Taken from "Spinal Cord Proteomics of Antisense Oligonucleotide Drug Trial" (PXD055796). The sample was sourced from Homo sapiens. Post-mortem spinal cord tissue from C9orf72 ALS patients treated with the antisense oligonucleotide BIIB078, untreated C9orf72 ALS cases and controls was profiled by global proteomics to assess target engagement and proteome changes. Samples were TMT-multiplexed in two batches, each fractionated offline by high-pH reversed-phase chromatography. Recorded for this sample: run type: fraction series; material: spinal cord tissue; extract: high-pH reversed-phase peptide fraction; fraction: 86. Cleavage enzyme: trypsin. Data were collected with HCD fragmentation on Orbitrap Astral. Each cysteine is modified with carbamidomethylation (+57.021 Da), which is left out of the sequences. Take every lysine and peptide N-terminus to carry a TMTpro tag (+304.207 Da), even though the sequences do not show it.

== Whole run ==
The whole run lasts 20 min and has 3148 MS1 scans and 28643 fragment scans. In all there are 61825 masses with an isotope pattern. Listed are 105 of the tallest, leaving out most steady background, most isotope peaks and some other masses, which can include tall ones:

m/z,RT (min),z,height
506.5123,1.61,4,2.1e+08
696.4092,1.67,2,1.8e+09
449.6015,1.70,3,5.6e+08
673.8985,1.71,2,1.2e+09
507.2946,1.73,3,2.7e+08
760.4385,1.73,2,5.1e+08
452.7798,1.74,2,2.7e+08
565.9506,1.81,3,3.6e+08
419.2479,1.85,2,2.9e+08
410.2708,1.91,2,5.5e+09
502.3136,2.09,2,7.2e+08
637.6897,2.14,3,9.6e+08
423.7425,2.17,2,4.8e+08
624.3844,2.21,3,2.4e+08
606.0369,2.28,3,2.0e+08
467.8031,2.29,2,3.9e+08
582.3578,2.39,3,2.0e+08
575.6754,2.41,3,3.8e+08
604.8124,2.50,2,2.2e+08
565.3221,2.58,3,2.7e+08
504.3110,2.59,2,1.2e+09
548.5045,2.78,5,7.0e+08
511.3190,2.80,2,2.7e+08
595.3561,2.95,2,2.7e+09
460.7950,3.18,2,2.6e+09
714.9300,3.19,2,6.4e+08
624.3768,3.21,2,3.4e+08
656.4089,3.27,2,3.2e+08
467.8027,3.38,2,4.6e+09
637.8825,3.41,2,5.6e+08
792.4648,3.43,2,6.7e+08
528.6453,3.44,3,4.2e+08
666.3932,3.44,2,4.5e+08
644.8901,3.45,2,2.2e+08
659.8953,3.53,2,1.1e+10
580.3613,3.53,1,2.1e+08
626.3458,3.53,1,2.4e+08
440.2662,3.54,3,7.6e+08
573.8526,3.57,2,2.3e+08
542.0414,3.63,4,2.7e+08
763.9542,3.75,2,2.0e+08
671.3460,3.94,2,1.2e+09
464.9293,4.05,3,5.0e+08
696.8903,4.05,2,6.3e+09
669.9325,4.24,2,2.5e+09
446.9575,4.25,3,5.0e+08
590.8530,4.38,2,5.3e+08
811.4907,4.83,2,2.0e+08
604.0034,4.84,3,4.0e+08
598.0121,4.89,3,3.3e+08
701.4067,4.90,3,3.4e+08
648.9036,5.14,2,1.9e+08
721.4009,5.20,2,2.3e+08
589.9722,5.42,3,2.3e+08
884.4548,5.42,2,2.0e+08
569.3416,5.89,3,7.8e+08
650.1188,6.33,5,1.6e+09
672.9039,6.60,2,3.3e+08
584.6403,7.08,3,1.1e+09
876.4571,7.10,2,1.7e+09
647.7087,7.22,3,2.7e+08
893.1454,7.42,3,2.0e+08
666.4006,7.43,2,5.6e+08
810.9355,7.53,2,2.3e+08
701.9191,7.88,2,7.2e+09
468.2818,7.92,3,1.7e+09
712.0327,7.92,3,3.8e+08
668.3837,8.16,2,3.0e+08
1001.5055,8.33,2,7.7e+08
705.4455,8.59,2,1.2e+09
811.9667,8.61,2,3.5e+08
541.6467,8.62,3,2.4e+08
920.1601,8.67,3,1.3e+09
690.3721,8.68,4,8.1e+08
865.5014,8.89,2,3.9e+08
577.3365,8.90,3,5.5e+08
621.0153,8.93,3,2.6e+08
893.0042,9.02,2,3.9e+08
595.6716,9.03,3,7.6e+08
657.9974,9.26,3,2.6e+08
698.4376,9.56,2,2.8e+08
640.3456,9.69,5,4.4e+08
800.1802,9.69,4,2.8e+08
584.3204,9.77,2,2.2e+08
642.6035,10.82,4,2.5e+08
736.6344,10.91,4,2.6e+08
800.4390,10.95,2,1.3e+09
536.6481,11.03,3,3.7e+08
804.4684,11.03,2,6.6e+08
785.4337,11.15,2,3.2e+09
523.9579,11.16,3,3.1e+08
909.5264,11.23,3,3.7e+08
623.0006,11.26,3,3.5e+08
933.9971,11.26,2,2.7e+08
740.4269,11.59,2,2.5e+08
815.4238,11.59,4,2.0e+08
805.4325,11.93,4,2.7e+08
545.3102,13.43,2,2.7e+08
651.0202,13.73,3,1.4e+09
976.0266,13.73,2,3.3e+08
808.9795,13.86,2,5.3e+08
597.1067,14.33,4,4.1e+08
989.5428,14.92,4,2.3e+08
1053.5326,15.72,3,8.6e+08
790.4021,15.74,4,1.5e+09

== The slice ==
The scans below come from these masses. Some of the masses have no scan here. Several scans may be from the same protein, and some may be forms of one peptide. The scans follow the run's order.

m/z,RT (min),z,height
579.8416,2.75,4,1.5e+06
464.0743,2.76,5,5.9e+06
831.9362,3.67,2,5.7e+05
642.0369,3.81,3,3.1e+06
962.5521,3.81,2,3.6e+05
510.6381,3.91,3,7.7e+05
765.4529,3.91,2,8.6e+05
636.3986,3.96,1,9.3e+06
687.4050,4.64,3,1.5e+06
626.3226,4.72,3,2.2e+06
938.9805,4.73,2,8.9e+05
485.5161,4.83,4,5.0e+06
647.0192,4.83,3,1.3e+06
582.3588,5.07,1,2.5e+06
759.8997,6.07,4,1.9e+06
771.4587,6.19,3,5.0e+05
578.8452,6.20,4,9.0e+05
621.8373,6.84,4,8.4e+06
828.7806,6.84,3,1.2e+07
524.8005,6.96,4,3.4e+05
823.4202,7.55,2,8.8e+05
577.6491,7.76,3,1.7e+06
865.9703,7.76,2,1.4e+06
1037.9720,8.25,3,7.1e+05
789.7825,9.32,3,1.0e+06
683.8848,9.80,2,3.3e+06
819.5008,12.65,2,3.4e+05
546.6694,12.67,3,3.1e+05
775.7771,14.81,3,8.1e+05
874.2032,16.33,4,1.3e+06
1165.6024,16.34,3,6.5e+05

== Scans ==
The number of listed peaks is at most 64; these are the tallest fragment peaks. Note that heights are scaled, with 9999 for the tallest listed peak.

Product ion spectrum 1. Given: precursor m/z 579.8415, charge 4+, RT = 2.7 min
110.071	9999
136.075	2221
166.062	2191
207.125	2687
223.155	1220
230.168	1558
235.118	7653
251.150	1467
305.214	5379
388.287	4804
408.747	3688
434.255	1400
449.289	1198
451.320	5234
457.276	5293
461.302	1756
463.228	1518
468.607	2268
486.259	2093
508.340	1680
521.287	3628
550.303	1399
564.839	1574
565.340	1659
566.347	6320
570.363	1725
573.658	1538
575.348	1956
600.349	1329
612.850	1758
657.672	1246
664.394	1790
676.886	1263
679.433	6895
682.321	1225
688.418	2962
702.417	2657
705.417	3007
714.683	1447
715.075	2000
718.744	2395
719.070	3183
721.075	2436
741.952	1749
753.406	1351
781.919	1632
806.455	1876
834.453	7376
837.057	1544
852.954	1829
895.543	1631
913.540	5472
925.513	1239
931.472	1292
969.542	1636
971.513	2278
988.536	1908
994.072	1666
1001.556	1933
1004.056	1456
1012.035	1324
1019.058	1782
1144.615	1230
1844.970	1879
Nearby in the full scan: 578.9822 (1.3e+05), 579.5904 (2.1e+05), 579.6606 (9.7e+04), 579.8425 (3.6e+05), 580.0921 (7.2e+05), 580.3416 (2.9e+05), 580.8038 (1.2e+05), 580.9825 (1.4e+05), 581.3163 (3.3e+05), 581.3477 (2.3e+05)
Peptide matches: {"ESIAEHKPHIDK": "99%"}
From: Microtubule-actin cross-linking factor 1, isoforms 1/2/3/4/5 (MACF1, Q9UPN3)
Peaks accounted for:
110.071 → immonium H
235.118 → internal PH
834.453 → b5
679.433 → y3
566.347 → y2
913.540 → y5
305.214 → whole tag
457.276 → y5^2
451.320 → y1
408.747 → y4^2
521.287 → b2
705.417 → b4
207.125 → internal PH-CO
702.417 → b7^2
971.513 → b6
468.607 → b7^3
486.259 → b6^2
575.348 → p-H2O^4
806.455 → a5
741.952 → y7^2
895.543 → y5-H2O
463.228 → internal PHID
251.150 → internal HI
434.255 → b1
223.155 → internal HI-CO
449.289 → y6^3

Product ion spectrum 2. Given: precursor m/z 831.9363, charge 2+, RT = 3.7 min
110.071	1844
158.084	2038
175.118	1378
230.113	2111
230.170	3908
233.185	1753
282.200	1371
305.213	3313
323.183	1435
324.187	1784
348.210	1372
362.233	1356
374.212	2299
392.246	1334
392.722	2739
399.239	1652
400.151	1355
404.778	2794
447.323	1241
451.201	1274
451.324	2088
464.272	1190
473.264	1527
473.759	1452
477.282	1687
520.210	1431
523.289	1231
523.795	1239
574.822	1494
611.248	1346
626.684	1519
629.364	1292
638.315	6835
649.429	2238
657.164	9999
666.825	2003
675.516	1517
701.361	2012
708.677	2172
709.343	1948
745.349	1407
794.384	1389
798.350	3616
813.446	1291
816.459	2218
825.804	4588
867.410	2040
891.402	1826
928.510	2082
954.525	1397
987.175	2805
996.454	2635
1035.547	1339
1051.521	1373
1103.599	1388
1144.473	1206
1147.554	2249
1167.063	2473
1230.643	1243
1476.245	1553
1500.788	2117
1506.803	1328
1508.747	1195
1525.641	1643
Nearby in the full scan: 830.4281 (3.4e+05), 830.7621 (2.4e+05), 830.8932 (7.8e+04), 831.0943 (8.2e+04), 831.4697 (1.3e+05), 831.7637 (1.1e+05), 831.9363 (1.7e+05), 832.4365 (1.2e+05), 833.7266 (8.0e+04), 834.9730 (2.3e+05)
Peptide matches: {"SMDAMSSPTK": "98%"}
From: Microtubule-actin cross-linking factor 1, isoforms 1/2/3/4/5 (MACF1, Q9UPN3)
Peaks accounted for:
638.315 → b3
305.213 → whole tag
996.454 → b7-H2O
649.429 → y3
451.324 → y1
709.343 → b4
954.525 → y6
392.246 → b1
523.289 → b2

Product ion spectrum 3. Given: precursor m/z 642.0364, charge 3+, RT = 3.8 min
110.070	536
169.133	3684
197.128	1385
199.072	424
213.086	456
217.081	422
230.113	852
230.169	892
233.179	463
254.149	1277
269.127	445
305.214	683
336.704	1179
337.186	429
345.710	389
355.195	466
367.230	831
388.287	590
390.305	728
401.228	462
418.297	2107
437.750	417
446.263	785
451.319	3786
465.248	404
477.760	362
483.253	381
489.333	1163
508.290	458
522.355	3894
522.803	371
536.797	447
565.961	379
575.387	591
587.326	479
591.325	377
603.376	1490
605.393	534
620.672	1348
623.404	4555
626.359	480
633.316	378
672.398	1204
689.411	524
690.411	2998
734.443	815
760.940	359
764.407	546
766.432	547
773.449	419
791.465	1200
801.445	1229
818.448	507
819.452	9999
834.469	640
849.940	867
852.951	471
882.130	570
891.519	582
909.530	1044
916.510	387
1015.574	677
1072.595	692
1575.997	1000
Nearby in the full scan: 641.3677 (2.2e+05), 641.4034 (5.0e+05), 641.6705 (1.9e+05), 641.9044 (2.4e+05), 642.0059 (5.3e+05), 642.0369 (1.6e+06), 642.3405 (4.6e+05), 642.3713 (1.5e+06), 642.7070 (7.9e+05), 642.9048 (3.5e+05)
Peptide matches: {"LANSEPVGTQTAK": "99%"}
From: Microtubule-actin cross-linking factor 1, isoforms 1/2/3/4/5 (MACF1, Q9UPN3)
Peaks accounted for:
819.452 → b5
623.404 → y3
522.355 → y2
451.319 → y1
169.133 → internal PV-CO
690.411 → b4
418.297 → b1
603.376 → b3
197.128 → internal PV
254.149 → internal PVG
801.445 → b5-H2O
672.398 → b4-H2O
489.333 → b2
909.530 → y6
230.113 → internal TQ
367.230 → y4-H2O^2
446.263 → y6-H2O^2
390.305 → a1
1072.595 → b8
305.214 → whole tag
1015.574 → b7
575.387 → a3
891.519 → y6-H2O
605.393 → y3-H2O
355.195 → internal PVGT
199.072 → internal SE-H2O
217.081 → internal SE
916.510 → b6
483.253 → internal PVGTQ

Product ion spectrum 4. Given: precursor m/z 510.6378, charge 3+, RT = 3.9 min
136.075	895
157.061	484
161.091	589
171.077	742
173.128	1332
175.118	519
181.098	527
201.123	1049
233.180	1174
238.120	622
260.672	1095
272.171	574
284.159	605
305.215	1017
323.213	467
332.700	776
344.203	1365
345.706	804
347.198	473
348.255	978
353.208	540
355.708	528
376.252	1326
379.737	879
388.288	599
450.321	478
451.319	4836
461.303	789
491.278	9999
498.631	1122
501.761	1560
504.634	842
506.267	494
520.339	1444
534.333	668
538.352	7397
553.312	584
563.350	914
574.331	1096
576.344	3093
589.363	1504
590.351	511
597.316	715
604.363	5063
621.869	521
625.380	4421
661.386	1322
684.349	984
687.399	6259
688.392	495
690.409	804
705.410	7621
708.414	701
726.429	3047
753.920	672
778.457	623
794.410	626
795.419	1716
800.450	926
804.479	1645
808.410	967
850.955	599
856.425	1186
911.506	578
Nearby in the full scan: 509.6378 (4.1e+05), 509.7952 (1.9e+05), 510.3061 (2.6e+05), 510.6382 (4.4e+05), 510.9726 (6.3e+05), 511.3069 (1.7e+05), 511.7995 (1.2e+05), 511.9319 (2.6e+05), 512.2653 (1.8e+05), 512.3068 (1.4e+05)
Peptide matches: {"ADITVTSSK": "99%"}
From: Microtubule-actin cross-linking factor 1, isoforms 1/2/3/4/5 (MACF1, Q9UPN3)
Peaks accounted for:
491.278 → b2
705.410 → b4
538.352 → y2
687.399 → b4-H2O
604.363 → b3
451.319 → y1
625.380 → y3
726.429 → y4
804.479 → b5
520.339 → y2-H2O
173.128 → internal TV-CO
376.252 → b1
260.672 → y2-H2O^2
201.123 → internal TV
305.215 → whole tag
348.255 → a1
504.634 → p-H2O^3

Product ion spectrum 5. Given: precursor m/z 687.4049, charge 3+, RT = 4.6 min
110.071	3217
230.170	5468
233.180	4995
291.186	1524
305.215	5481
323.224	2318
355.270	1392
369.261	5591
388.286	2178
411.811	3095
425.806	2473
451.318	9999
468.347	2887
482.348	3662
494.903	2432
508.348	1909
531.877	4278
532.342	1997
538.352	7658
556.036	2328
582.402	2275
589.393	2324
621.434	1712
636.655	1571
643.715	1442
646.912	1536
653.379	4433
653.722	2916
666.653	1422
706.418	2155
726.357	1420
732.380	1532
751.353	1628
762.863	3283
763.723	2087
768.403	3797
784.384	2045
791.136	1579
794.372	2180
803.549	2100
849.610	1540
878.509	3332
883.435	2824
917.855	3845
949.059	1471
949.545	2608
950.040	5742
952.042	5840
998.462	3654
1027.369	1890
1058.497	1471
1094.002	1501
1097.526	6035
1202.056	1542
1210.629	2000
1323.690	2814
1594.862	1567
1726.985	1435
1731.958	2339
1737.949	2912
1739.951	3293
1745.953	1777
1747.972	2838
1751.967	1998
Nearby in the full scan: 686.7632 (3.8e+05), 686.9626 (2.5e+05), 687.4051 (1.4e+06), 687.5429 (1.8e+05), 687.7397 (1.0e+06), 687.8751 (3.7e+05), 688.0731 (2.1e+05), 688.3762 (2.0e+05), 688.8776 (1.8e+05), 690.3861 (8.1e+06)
Peptide matches: {"KIIVDDDDSK": "99%"}
From: Maspardin (SPG21, Q9NZD8)
Peaks accounted for:
451.318 → y1
538.352 → y2
1097.526 → y7
369.261 → b1^2
305.215 → whole tag
653.379 → y3
531.877 → b4^2
768.403 → y4
482.348 → b3^2
998.462 → y6
883.435 → y5
1323.690 → y9
425.806 → b2^2
589.393 → b5^2
1210.629 → y8
646.912 → b6^2

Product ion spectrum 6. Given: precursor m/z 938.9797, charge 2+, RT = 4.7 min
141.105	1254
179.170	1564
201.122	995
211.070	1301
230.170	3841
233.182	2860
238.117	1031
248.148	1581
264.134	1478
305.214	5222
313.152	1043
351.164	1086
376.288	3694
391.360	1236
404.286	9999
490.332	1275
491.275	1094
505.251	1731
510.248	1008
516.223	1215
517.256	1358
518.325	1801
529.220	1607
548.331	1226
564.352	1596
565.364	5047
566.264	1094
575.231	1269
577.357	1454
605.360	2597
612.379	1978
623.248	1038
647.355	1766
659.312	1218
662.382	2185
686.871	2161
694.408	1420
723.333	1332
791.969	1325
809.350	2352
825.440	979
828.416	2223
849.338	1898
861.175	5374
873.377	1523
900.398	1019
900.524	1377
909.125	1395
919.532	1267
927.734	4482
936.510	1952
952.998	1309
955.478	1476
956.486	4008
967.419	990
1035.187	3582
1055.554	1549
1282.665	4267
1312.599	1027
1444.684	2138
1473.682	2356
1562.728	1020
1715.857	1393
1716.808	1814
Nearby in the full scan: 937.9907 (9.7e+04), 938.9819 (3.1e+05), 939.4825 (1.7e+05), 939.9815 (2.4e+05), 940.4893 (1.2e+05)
Peptide matches: {"VNSGCVMMENK": "99%"}
From: Microtubule-actin cross-linking factor 1, isoforms 1/2/3/4/5 (MACF1, Q9UPN3)
Peaks accounted for:
404.286 → b1
305.214 → whole tag
565.364 → y2
956.486 → y5
376.288 → a1
605.360 → b3
1473.682 → y10
662.382 → b4
518.325 → b2
1055.554 → y6
577.357 → a3
694.408 → y3
490.332 → a2
548.331 → y2-NH3
1312.599 → b9
825.440 → y4

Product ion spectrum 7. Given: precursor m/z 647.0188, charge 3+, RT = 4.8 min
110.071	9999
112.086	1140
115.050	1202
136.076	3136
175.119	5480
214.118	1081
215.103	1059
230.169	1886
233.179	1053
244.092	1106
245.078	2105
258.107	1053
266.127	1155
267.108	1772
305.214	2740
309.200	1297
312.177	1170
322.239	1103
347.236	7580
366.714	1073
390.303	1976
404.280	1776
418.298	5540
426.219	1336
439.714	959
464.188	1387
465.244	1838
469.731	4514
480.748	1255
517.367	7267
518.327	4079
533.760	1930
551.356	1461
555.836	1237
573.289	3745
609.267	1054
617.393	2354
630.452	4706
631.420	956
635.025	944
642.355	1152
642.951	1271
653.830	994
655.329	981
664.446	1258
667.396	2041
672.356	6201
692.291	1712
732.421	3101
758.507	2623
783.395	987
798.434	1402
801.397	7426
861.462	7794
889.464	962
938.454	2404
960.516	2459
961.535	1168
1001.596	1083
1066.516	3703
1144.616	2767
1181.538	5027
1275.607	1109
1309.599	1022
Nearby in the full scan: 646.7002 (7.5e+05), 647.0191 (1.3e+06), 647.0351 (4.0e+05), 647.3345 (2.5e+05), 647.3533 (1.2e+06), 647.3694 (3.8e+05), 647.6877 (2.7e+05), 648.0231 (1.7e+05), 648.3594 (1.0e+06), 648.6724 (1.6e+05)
Peptide matches: {"IVLQN(deam)GAHEVFNHR": "99%"}
From: Quinone oxidoreductase (CRYZ, Q08257)
Peaks accounted for:
110.071 → immonium H
801.397 → y6
517.367 → b2
672.356 → y5
418.298 → b1
175.119 → y1
1181.538 → y10
630.452 → b3
469.731 → y7^2
573.289 → y4
1066.516 → y9
305.214 → whole tag
758.507 → b4
938.454 → y7
390.303 → a1
533.760 → y9^2
267.108 → internal HE
426.219 → y3
312.177 → y2
266.127 → internal GAH
112.086 → immonium R-NH3
244.092 → internal QN(deam)
1001.596 → b7
1309.599 → y11
783.395 → y6-H2O
655.329 → y5-NH3

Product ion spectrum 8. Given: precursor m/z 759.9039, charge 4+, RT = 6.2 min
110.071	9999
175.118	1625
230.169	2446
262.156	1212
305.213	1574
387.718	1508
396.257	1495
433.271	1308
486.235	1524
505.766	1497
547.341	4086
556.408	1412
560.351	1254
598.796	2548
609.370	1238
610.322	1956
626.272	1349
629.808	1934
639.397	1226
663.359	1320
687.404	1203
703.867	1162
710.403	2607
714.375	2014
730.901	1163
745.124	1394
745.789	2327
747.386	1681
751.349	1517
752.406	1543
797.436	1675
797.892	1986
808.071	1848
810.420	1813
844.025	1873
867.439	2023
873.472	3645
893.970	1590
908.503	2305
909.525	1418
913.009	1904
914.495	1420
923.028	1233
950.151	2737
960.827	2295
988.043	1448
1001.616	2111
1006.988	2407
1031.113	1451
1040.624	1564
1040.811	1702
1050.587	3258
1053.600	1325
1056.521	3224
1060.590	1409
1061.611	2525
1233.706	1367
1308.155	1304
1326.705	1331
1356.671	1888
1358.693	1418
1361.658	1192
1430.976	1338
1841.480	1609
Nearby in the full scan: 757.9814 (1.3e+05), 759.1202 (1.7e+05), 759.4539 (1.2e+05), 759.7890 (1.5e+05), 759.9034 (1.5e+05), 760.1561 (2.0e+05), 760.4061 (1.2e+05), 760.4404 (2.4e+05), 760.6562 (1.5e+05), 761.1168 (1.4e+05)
Peptide matches: {"ELYYHGEPLNVNVHVTNNSTK": "90%"}
From: Beta-arrestin-2 (ARRB2, P32121)
Peaks accounted for:
110.071 → immonium H
547.341 → b2
873.472 → b4
710.403 → b3
598.796 → b7^2
867.439 → b12^2
810.420 → b11^2
305.213 → whole tag
505.766 → b5^2
639.397 → y3
703.867 → b9^2

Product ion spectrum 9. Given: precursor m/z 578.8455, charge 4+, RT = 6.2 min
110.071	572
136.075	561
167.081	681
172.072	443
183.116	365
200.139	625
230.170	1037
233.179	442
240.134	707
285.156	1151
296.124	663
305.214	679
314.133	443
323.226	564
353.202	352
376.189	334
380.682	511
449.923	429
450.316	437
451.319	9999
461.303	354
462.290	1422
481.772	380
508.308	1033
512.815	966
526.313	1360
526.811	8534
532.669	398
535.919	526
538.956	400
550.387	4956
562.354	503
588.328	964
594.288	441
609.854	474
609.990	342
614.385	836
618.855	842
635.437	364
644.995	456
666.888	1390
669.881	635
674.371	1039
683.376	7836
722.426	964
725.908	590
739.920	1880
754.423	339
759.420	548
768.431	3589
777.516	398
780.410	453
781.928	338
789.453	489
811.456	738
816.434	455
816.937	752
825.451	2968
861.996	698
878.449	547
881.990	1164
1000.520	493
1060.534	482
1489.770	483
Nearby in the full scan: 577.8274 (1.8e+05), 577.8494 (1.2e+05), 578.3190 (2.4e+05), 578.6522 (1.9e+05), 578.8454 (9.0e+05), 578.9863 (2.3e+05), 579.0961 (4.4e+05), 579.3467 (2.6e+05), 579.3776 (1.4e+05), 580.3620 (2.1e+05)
Peptide matches: {"EGKEPSEIGNLVK": "99%"}
From: Microtubule-actin cross-linking factor 1, isoforms 1/2/3/4/5 (MACF1, Q9UPN3)
Peaks accounted for:
451.319 → y1
526.811 → b4^2
683.376 → b7^2
550.387 → y2
768.431 → b9^2
825.451 → b10^2
739.920 → b8^2
462.290 → b3^2
881.990 → b11^2
285.156 → internal IGN
674.371 → b7-H2O^2
618.855 → b6^2
816.937 → b10-NH3^2
305.214 → whole tag
296.124 → internal EPS-H2O
759.420 → b9-H2O^2
562.354 → internal KE
609.854 → b6-H2O^2
172.072 → internal GN
314.133 → internal EPS
777.516 → y4

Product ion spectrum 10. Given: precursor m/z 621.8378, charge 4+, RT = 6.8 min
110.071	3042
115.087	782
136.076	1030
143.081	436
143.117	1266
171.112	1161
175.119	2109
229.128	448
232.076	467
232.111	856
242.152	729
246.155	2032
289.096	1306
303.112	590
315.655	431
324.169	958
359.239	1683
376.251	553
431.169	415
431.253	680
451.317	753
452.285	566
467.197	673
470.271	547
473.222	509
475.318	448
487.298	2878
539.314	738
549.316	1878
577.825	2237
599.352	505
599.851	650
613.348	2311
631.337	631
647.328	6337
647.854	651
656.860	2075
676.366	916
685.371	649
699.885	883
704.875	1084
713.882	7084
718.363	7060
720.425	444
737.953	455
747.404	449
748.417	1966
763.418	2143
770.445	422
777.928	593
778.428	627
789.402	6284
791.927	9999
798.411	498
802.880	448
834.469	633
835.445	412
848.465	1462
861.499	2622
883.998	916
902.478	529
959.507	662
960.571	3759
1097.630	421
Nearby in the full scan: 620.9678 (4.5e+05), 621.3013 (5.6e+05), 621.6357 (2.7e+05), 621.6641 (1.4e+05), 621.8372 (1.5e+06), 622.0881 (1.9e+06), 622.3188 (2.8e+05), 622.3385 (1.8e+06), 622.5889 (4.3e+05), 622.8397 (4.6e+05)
Peptide matches: {"AGESVLVHGASGGVGLAACQIAR": "99%"}
From: Quinone oxidoreductase (CRYZ, Q08257)
Peaks accounted for:
791.927 → b15^2
713.882 → b13^2
718.363 → y6
647.328 → y5
789.402 → y7
960.571 → b7
110.071 → immonium H
487.298 → y4
861.499 → b6
613.348 → b10^2
577.825 → b9^2
763.418 → b14^2
175.119 → y1
656.860 → b11^2
246.155 → y2
748.417 → b5
549.316 → b8^2
359.239 → y3
848.465 → b16^2
289.096 → internal CQ
143.117 → internal GL-CO
171.112 → internal GL
704.875 → b13-H2O^2
324.169 → y5^2
676.366 → b12-H2O^2
115.087 → internal AA-CO
242.152 → internal QI
959.507 → y9
647.854 → b11-H2O^2
685.371 → b12^2
631.337 → b4-H2O
303.112 → internal AAC
376.251 → b1
470.271 → y4-NH3
902.478 → y8
232.076 → internal AC
229.128 → y2-NH3
143.081 → internal AA
315.655 → y5-NH3^2
1097.630 → b8
431.169 → internal AACQ

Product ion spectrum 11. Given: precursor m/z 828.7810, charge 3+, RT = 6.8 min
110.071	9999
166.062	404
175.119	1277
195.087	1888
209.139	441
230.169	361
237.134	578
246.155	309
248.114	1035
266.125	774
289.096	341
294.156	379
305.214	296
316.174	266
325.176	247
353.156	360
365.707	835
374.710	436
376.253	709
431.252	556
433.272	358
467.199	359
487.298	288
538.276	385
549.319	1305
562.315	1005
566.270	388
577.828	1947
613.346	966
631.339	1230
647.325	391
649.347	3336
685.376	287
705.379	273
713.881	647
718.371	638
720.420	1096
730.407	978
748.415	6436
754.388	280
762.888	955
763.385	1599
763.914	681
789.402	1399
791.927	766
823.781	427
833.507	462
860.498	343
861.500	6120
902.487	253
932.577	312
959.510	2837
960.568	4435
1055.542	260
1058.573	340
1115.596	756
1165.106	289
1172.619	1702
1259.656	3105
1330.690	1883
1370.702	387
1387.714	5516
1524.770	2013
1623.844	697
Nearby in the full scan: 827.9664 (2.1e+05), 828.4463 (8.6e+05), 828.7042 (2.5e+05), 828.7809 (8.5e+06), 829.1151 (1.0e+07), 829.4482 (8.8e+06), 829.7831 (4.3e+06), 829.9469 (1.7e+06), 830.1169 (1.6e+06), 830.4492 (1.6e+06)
Same neutral mass as scan 10, at another charge and at about the same time. The peaks in common include that scan's y1, y2, y4, y5, y6, y7, y8 and y9.
Peptide matches: {"AGESVLVHGASGGVGLAACQIAR": "99%"}
From: Quinone oxidoreductase (CRYZ, Q08257)
Peaks accounted for:
110.071 → immonium H
748.415 → b5
861.500 → b6
1387.714 → y15
960.568 → b7
649.347 → b4
1259.656 → y13
959.510 → y9
1524.770 → y16
577.828 → b9^2
195.087 → internal HG
1330.690 → y14
1172.619 → y12
763.385 → y16^2 13C
789.402 → y7
549.319 → b8^2
175.119 → y1
631.339 → b4-H2O
720.420 → a5
562.315 → b3
730.407 → b5-H2O
613.346 → b10^2
762.888 → y16^2
266.125 → internal HGA
791.927 → b15^2
1115.596 → y11
376.253 → b1
1623.844 → y17
713.881 → b13^2
718.371 → y6
237.134 → internal VH
833.507 → a6
209.139 → internal VH-CO
647.325 → y5
294.156 → internal VHG
353.156 → internal HGAS
433.272 → b2
289.096 → internal CQ
1058.573 → y10
932.577 → a7
246.155 → y2
305.214 → whole tag
487.298 → y4
685.376 → b12^2
902.487 → y8

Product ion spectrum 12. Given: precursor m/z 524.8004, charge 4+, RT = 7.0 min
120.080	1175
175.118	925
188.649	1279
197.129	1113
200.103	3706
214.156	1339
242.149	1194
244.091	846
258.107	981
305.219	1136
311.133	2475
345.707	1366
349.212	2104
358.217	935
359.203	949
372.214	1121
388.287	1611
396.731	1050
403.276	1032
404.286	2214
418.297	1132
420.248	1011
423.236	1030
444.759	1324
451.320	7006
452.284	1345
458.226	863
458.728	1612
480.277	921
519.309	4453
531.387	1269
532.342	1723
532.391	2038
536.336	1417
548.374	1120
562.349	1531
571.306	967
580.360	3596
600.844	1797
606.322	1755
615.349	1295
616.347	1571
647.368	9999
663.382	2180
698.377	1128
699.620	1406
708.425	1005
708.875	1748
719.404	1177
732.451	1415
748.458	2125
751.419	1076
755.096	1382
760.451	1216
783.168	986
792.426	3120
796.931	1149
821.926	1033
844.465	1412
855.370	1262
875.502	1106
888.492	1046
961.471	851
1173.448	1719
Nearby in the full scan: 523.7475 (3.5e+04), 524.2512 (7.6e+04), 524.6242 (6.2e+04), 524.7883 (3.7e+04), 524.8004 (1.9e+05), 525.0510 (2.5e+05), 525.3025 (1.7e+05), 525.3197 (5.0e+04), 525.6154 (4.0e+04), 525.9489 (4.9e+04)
Peptide matches: {"VDQLQAQLSTQEK": "99%"}
From: Calcium-binding and coiled-coil domain-containing protein 2 (CALCOCO2, Q13137)
Peaks accounted for:
647.368 → b3
451.320 → y1
519.309 → b2
580.360 → y2
404.286 → b1
562.349 → y2-H2O
345.707 → y3-H2O^2
760.451 → b4
708.425 → y3

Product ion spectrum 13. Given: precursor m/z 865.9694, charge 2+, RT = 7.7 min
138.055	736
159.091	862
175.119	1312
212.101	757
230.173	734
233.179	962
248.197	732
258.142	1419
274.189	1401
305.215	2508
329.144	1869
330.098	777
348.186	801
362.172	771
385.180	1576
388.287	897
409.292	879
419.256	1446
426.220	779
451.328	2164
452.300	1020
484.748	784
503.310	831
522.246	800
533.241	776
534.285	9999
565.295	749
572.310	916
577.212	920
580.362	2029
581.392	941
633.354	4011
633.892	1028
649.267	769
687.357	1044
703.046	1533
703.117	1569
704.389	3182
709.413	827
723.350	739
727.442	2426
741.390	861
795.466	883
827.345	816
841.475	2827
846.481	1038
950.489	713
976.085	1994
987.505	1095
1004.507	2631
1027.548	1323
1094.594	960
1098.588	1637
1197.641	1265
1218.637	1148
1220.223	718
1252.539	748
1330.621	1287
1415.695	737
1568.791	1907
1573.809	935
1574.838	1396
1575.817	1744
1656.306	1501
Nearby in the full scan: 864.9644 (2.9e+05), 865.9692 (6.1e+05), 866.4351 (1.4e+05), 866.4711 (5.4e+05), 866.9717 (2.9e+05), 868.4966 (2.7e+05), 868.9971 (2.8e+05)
Peptide matches: {"NDVAWNFEK": "99%"}
From: Glutathione peroxidase 1 (GPX1, P07203)
Peaks accounted for:
534.285 → b2
633.354 → b3
704.389 → b4
841.475 → y4
1004.507 → b6
305.215 → whole tag
727.442 → y3
451.328 → y1
580.362 → y2
1098.588 → y6
419.256 → b1
1027.548 → y5
1197.641 → y7
687.357 → b4-NH3
159.091 → immonium W
709.413 → y3-H2O

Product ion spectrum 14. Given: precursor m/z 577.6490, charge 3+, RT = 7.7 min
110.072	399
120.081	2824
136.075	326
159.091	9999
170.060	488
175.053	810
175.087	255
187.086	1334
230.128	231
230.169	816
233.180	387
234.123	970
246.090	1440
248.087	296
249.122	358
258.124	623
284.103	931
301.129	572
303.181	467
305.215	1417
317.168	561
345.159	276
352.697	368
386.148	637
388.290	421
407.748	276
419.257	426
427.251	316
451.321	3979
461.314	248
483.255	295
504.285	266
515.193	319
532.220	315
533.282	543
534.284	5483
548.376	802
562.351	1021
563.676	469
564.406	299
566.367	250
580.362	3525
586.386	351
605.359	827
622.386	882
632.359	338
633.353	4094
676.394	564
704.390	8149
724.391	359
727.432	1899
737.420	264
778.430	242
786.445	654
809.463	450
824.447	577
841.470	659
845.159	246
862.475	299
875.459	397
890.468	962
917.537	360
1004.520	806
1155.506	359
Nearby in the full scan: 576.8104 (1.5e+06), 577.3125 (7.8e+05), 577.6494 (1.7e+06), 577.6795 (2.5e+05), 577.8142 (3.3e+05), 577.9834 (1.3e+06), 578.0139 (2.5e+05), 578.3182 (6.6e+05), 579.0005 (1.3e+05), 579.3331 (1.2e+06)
The same neutral mass as scan 13, at another charge and at about the same time. Shared peaks include that scan's b2, b3, b4, b6, y1, y2, y3 and y4.
Peptide matches: {"NDVAWNFEK": "99%"}
From: Glutathione peroxidase 1 (GPX1, P07203)
Peaks accounted for:
159.091 → immonium W
704.390 → b4
534.284 → b2
633.353 → b3
451.321 → y1
580.362 → y2
120.081 → immonium F
727.432 → y3
305.215 → whole tag
562.351 → y2-H2O
890.468 → b5
605.359 → a3
1004.520 → b6
841.470 → y4
258.124 → internal AW
824.447 → y4-NH3
301.129 → internal WN
676.394 → a4
419.257 → b1
862.475 → a5
230.128 → internal AW-CO

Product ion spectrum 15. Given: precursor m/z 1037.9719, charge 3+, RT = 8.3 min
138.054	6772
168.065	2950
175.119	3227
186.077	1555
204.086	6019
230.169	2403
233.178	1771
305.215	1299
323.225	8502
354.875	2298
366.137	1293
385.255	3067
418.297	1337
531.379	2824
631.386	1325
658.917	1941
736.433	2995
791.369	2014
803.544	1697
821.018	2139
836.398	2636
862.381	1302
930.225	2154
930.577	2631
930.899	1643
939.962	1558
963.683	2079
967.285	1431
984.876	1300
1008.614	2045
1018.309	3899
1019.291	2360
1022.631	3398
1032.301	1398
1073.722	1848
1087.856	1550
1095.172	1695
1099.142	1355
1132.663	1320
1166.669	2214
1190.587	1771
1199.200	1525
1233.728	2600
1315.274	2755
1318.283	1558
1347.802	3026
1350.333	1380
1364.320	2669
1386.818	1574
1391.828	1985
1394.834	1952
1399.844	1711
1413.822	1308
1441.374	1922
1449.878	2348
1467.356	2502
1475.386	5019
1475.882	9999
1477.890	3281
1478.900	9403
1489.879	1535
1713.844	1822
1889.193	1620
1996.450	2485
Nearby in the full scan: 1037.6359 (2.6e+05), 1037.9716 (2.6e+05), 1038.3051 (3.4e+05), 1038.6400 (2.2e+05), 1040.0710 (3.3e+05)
Peptide matches: {"LIKSNVPELRGHFPLSITLVLR selected as M+1": "60%"}
From: Probable ATP-dependent RNA helicase DDX60 (DDX60, Q8IY21), if the peptide is right
Peaks accounted for:
175.119 → y1
531.379 → b2
963.683 → b3
1199.200 → b16^2
1099.142 → b14^2
418.297 → b1
305.215 → whole tag

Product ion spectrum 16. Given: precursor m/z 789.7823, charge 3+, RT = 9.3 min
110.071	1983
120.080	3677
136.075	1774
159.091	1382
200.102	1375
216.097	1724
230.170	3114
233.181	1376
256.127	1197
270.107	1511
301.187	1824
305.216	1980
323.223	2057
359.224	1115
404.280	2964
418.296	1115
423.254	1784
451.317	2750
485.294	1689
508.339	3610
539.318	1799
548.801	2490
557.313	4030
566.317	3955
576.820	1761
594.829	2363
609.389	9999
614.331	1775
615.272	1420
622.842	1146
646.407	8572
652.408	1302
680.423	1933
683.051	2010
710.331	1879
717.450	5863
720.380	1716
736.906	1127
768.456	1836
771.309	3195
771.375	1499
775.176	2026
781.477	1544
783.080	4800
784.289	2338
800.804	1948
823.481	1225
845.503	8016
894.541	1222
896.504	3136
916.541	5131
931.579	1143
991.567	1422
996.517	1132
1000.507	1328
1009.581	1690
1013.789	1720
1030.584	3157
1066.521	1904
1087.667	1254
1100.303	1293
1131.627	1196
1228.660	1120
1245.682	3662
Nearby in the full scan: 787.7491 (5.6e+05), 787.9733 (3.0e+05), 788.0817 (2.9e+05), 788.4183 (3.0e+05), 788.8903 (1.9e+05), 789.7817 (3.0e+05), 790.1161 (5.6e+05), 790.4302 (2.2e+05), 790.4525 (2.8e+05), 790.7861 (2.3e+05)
Peptide matches: {"VLEAQANTGGIIDTATGK": "99%"}
From: Microtubule-actin cross-linking factor 1, isoforms 1/2/3/4/5 (MACF1, Q9UPN3)
Peaks accounted for:
609.389 → y3
646.407 → b3
845.503 → b5
717.450 → b4
916.541 → b6
1245.682 → b10
508.339 → y2
1030.584 → b7
896.504 → y6
404.280 → b1
451.317 → y1
305.216 → whole tag
680.423 → y4
216.097 → internal NT
1009.581 → y7
781.477 → y5
991.567 → y7-H2O
200.102 → internal AQ
1131.627 → b8
1228.660 → b10-NH3

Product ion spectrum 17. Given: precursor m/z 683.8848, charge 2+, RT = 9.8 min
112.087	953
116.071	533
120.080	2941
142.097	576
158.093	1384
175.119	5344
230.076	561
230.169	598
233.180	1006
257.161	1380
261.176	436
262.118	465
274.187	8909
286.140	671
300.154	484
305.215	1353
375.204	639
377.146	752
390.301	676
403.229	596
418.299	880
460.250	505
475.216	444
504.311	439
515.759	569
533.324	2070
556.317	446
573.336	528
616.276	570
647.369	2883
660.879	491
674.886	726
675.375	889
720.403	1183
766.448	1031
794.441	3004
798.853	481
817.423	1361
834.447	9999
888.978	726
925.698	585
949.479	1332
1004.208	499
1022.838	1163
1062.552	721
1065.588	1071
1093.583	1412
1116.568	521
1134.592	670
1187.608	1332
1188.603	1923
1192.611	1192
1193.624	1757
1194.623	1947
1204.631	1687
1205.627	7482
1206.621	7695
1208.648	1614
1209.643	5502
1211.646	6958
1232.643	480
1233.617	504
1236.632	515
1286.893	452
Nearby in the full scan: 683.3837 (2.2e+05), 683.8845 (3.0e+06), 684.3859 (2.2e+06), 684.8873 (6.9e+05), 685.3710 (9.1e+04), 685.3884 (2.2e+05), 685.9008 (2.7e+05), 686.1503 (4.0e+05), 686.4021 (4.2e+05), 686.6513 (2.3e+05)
Peptide matches: {"LDNFLGEVR": "99%"}
From: Microtubule-actin cross-linking factor 1, isoforms 1/2/3/4/5 (MACF1, Q9UPN3)
Peaks accounted for:
834.447 → y7
274.187 → y2
175.119 → y1
794.441 → b4
120.080 → immonium F
647.369 → b3
533.324 → b2
1093.583 → b7
158.093 → y1-NH3
257.161 → y2-NH3
817.423 → y7-NH3
305.215 → whole tag
949.479 → y8
720.403 → y6
1065.588 → a7
112.087 → immonium R-NH3
675.375 → p-NH3^2
418.299 → b1
377.146 → internal DNF
674.886 → p-H2O^2
390.301 → a1
286.140 → internal GEV
375.204 → internal NFL
403.229 → y3
230.076 → internal DN
573.336 → y5
460.250 → y4
300.154 → internal LGE
262.118 → internal NF

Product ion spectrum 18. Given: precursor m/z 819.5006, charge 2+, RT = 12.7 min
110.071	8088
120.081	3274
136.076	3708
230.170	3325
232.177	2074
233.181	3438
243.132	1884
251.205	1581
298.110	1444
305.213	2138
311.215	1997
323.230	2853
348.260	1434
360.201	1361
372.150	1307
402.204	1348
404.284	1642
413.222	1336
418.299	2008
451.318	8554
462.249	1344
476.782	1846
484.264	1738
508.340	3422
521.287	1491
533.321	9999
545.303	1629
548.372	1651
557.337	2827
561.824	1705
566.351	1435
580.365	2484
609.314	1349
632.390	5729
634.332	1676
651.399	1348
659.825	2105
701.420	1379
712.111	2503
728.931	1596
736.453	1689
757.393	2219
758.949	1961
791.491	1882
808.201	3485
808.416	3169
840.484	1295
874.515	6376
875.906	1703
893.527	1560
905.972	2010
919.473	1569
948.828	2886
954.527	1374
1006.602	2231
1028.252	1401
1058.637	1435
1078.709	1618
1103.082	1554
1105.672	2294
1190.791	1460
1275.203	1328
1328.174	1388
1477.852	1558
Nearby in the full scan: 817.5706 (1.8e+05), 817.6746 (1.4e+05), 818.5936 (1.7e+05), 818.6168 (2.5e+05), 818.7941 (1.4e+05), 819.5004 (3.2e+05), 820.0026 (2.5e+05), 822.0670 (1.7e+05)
Peptide matches: {"LDVLELAEK": "99%"}
From: Microtubule-actin cross-linking factor 1, isoforms 1/2/3/4/5 (MACF1, Q9UPN3)
Peaks accounted for:
533.321 → b2
451.318 → y1
874.515 → b5
632.390 → b3
580.365 → y2
1105.672 → y7
1006.602 → y6
305.213 → whole tag
418.299 → b1
893.527 → y5
1058.637 → b7
651.399 → y3

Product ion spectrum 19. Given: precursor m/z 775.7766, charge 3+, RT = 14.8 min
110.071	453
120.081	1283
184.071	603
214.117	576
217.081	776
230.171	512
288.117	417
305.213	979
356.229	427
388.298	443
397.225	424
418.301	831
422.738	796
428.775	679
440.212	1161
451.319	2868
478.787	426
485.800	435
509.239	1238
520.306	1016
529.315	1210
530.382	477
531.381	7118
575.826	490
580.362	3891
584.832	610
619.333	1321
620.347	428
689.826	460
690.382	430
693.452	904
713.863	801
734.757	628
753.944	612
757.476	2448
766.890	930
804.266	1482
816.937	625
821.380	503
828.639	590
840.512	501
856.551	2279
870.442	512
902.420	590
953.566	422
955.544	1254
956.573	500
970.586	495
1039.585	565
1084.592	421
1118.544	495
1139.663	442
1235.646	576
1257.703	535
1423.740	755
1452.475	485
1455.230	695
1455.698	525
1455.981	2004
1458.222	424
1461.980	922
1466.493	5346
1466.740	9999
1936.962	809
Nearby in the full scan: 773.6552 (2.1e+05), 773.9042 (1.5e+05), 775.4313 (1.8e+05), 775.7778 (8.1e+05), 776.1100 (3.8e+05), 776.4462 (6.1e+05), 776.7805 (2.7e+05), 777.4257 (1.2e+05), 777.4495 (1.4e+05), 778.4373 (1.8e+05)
Peptide matches: {"LLPEVNSEAIDFLEK": "99%"}
From: Mitogen-activated protein kinase 4 (MAPK4, P31152)
Peaks accounted for:
531.381 → b2
580.362 → y2
451.319 → y1
757.476 → b4
856.551 → b5
120.081 → immonium F
955.544 → y5
440.212 → internal PEVN
305.213 → whole tag
693.452 → y3
418.301 → b1
1257.703 → b9
840.512 → y4
970.586 → b6
1139.663 → y7
953.566 → b6-NH3
288.117 → internal SEA

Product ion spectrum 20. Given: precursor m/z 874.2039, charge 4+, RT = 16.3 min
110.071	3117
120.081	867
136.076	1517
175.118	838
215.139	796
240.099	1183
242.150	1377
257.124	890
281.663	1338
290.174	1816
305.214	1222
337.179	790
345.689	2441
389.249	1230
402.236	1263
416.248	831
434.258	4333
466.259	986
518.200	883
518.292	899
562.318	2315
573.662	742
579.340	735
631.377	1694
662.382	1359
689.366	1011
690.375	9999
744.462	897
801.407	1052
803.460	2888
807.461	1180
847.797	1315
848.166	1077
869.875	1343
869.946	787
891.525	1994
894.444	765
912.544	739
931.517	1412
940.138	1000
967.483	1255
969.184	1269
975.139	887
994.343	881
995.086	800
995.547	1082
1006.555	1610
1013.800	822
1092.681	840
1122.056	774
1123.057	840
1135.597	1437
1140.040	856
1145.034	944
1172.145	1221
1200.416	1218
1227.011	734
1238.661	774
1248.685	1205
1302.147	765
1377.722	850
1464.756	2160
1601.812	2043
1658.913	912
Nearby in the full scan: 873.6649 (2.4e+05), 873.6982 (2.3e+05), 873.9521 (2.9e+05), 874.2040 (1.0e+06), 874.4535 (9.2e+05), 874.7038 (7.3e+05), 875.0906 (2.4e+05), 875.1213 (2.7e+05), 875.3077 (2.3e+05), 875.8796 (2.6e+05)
Peptide matches: {"EQQLQSTLQQAQGFHSEIEDFLLELTR selected as M+1": "99%"}
From: Microtubule-actin cross-linking factor 1, isoforms 1/2/3/4/5 (MACF1, Q9UPN3)
Peaks accounted for:
690.375 → b3
434.258 → b1
110.071 → immonium H
803.460 → b4
562.318 → b2
1464.756 → y12
1601.812 → y13
891.525 → y7
631.377 → y5
1006.555 → y8
1135.597 → y9
931.517 → b5
242.150 → internal QL
662.382 → a3
967.483 → y16^2
389.249 → y3
305.214 → whole tag
1248.685 → y10
801.407 → y13^2
689.366 → y11^2
518.292 → y4
744.462 → y6
257.124 → internal QQ
120.081 → immonium F
1377.722 → y11
1123.057 → b17^2
175.118 → y1
215.139 → internal TL
1122.056 → y19-H2O^2
894.444 → y15-H2O^2

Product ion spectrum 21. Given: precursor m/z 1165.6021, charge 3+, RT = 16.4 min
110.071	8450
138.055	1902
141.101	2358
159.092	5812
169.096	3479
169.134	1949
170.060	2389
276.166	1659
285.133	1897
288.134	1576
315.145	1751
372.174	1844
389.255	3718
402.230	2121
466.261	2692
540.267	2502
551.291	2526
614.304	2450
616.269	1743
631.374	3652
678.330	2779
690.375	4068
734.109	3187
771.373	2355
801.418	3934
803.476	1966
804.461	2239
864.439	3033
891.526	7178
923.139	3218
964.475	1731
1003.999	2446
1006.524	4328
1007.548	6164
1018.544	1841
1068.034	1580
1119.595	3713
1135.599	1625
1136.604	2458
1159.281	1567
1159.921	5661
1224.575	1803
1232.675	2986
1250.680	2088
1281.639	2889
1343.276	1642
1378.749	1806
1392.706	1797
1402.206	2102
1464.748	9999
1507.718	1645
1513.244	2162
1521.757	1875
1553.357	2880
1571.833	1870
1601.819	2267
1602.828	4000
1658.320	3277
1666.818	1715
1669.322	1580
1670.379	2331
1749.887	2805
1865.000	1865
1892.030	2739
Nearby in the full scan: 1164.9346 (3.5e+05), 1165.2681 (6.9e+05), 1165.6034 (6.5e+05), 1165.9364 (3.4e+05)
Peptide matches: {"EQQLQSTLQQAQGFHSEIEDFLLELTR selected as M+2": "90%"}
From: Microtubule-actin cross-linking factor 1, isoforms 1/2/3/4/5 (MACF1, Q9UPN3)
Peaks accounted for:
1464.748 → y12
110.071 → immonium H
891.526 → y7
1006.524 → b15-NH3^2
690.375 → b3
1602.828 → y13 13C
801.418 → y13^2
389.255 → y3
1119.595 → b7
631.374 → y5
1232.675 → b8
1281.639 → y22^2
1136.604 → y9 13C
1601.819 → y13
1402.206 → y24^2
1521.757 → y26-NH3^2
372.174 → internal EIE
1018.544 → b6
276.166 → y2
1135.599 → y9

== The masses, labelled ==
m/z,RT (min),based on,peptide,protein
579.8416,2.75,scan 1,ESIAEHKPHIDK,MACF1
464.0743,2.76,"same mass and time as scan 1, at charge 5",ESIAEHKPHIDK,MACF1
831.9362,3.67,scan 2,SMDAMSSPTK,MACF1
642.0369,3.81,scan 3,LANSEPVGTQTAK,MACF1
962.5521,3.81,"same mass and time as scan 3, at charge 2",LANSEPVGTQTAK,MACF1
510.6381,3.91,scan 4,ADITVTSSK,MACF1
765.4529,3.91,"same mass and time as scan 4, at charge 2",ADITVTSSK,MACF1
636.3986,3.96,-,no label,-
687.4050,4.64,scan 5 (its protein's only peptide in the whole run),KIIVDDDDSK,SPG21 (rests on one peptide)
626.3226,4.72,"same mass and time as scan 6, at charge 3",VNSGCVMMENK,MACF1
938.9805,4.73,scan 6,VNSGCVMMENK,MACF1
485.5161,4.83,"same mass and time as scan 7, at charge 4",IVLQN(deam)GAHEVFNHR,CRYZ
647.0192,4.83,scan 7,IVLQN(deam)GAHEVFNHR,CRYZ
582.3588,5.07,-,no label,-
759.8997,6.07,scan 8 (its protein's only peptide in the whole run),ELYYHGEPLNVNVHVTNNSTK,ARRB2 (rests on one peptide)
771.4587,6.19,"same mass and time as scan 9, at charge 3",EGKEPSEIGNLVK,MACF1
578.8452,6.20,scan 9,EGKEPSEIGNLVK,MACF1
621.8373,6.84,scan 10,AGESVLVHGASGGVGLAACQIAR,CRYZ
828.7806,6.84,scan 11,AGESVLVHGASGGVGLAACQIAR,CRYZ
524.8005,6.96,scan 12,VDQLQAQLSTQEK,CALCOCO2
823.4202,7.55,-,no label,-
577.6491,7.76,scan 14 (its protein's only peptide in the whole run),NDVAWNFEK,GPX1 (rests on one peptide)
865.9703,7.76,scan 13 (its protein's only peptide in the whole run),NDVAWNFEK,GPX1 (rests on one peptide)
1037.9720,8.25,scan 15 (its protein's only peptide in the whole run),LIKSNVPELRGHFPLSITLVLR selected as M+1 (uncertain),"DDX60, if the peptide is right (rests on one peptide)"
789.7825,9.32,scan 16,VLEAQANTGGIIDTATGK,MACF1
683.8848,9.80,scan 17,LDNFLGEVR,MACF1
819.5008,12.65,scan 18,LDVLELAEK,MACF1
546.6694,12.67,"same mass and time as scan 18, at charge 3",LDVLELAEK,MACF1
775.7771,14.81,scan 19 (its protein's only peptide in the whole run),LLPEVNSEAIDFLEK,MAPK4 (rests on one peptide)
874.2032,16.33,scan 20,EQQLQSTLQQAQGFHSEIEDFLLELTR selected as M+1,MACF1
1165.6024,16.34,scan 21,EQQLQSTLQQAQGFHSEIEDFLLELTR selected as M+2,MACF1

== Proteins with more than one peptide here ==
- Scans 1, 2, 3, 4, 6, 9, 16, 17, 18, 20 and 21: 10 peptides of Microtubule-actin cross-linking factor 1, isoforms 1/2/3/4/5 (MACF1, Q9UPN3). These scans cover residues 2688-2705, 3958-3970, 4490-4499, 5112-5122, 5476-5488, 5544-5552, 5828-5839, 6000-6008, 6324-6350 and 6631-6639 of its 7388 residues.
- Scans 7, 10 and 11: 2 peptides of Quinone oxidoreductase (CRYZ, Q08257). These scans cover residues 148-170 and 188-201 of its 329 residues.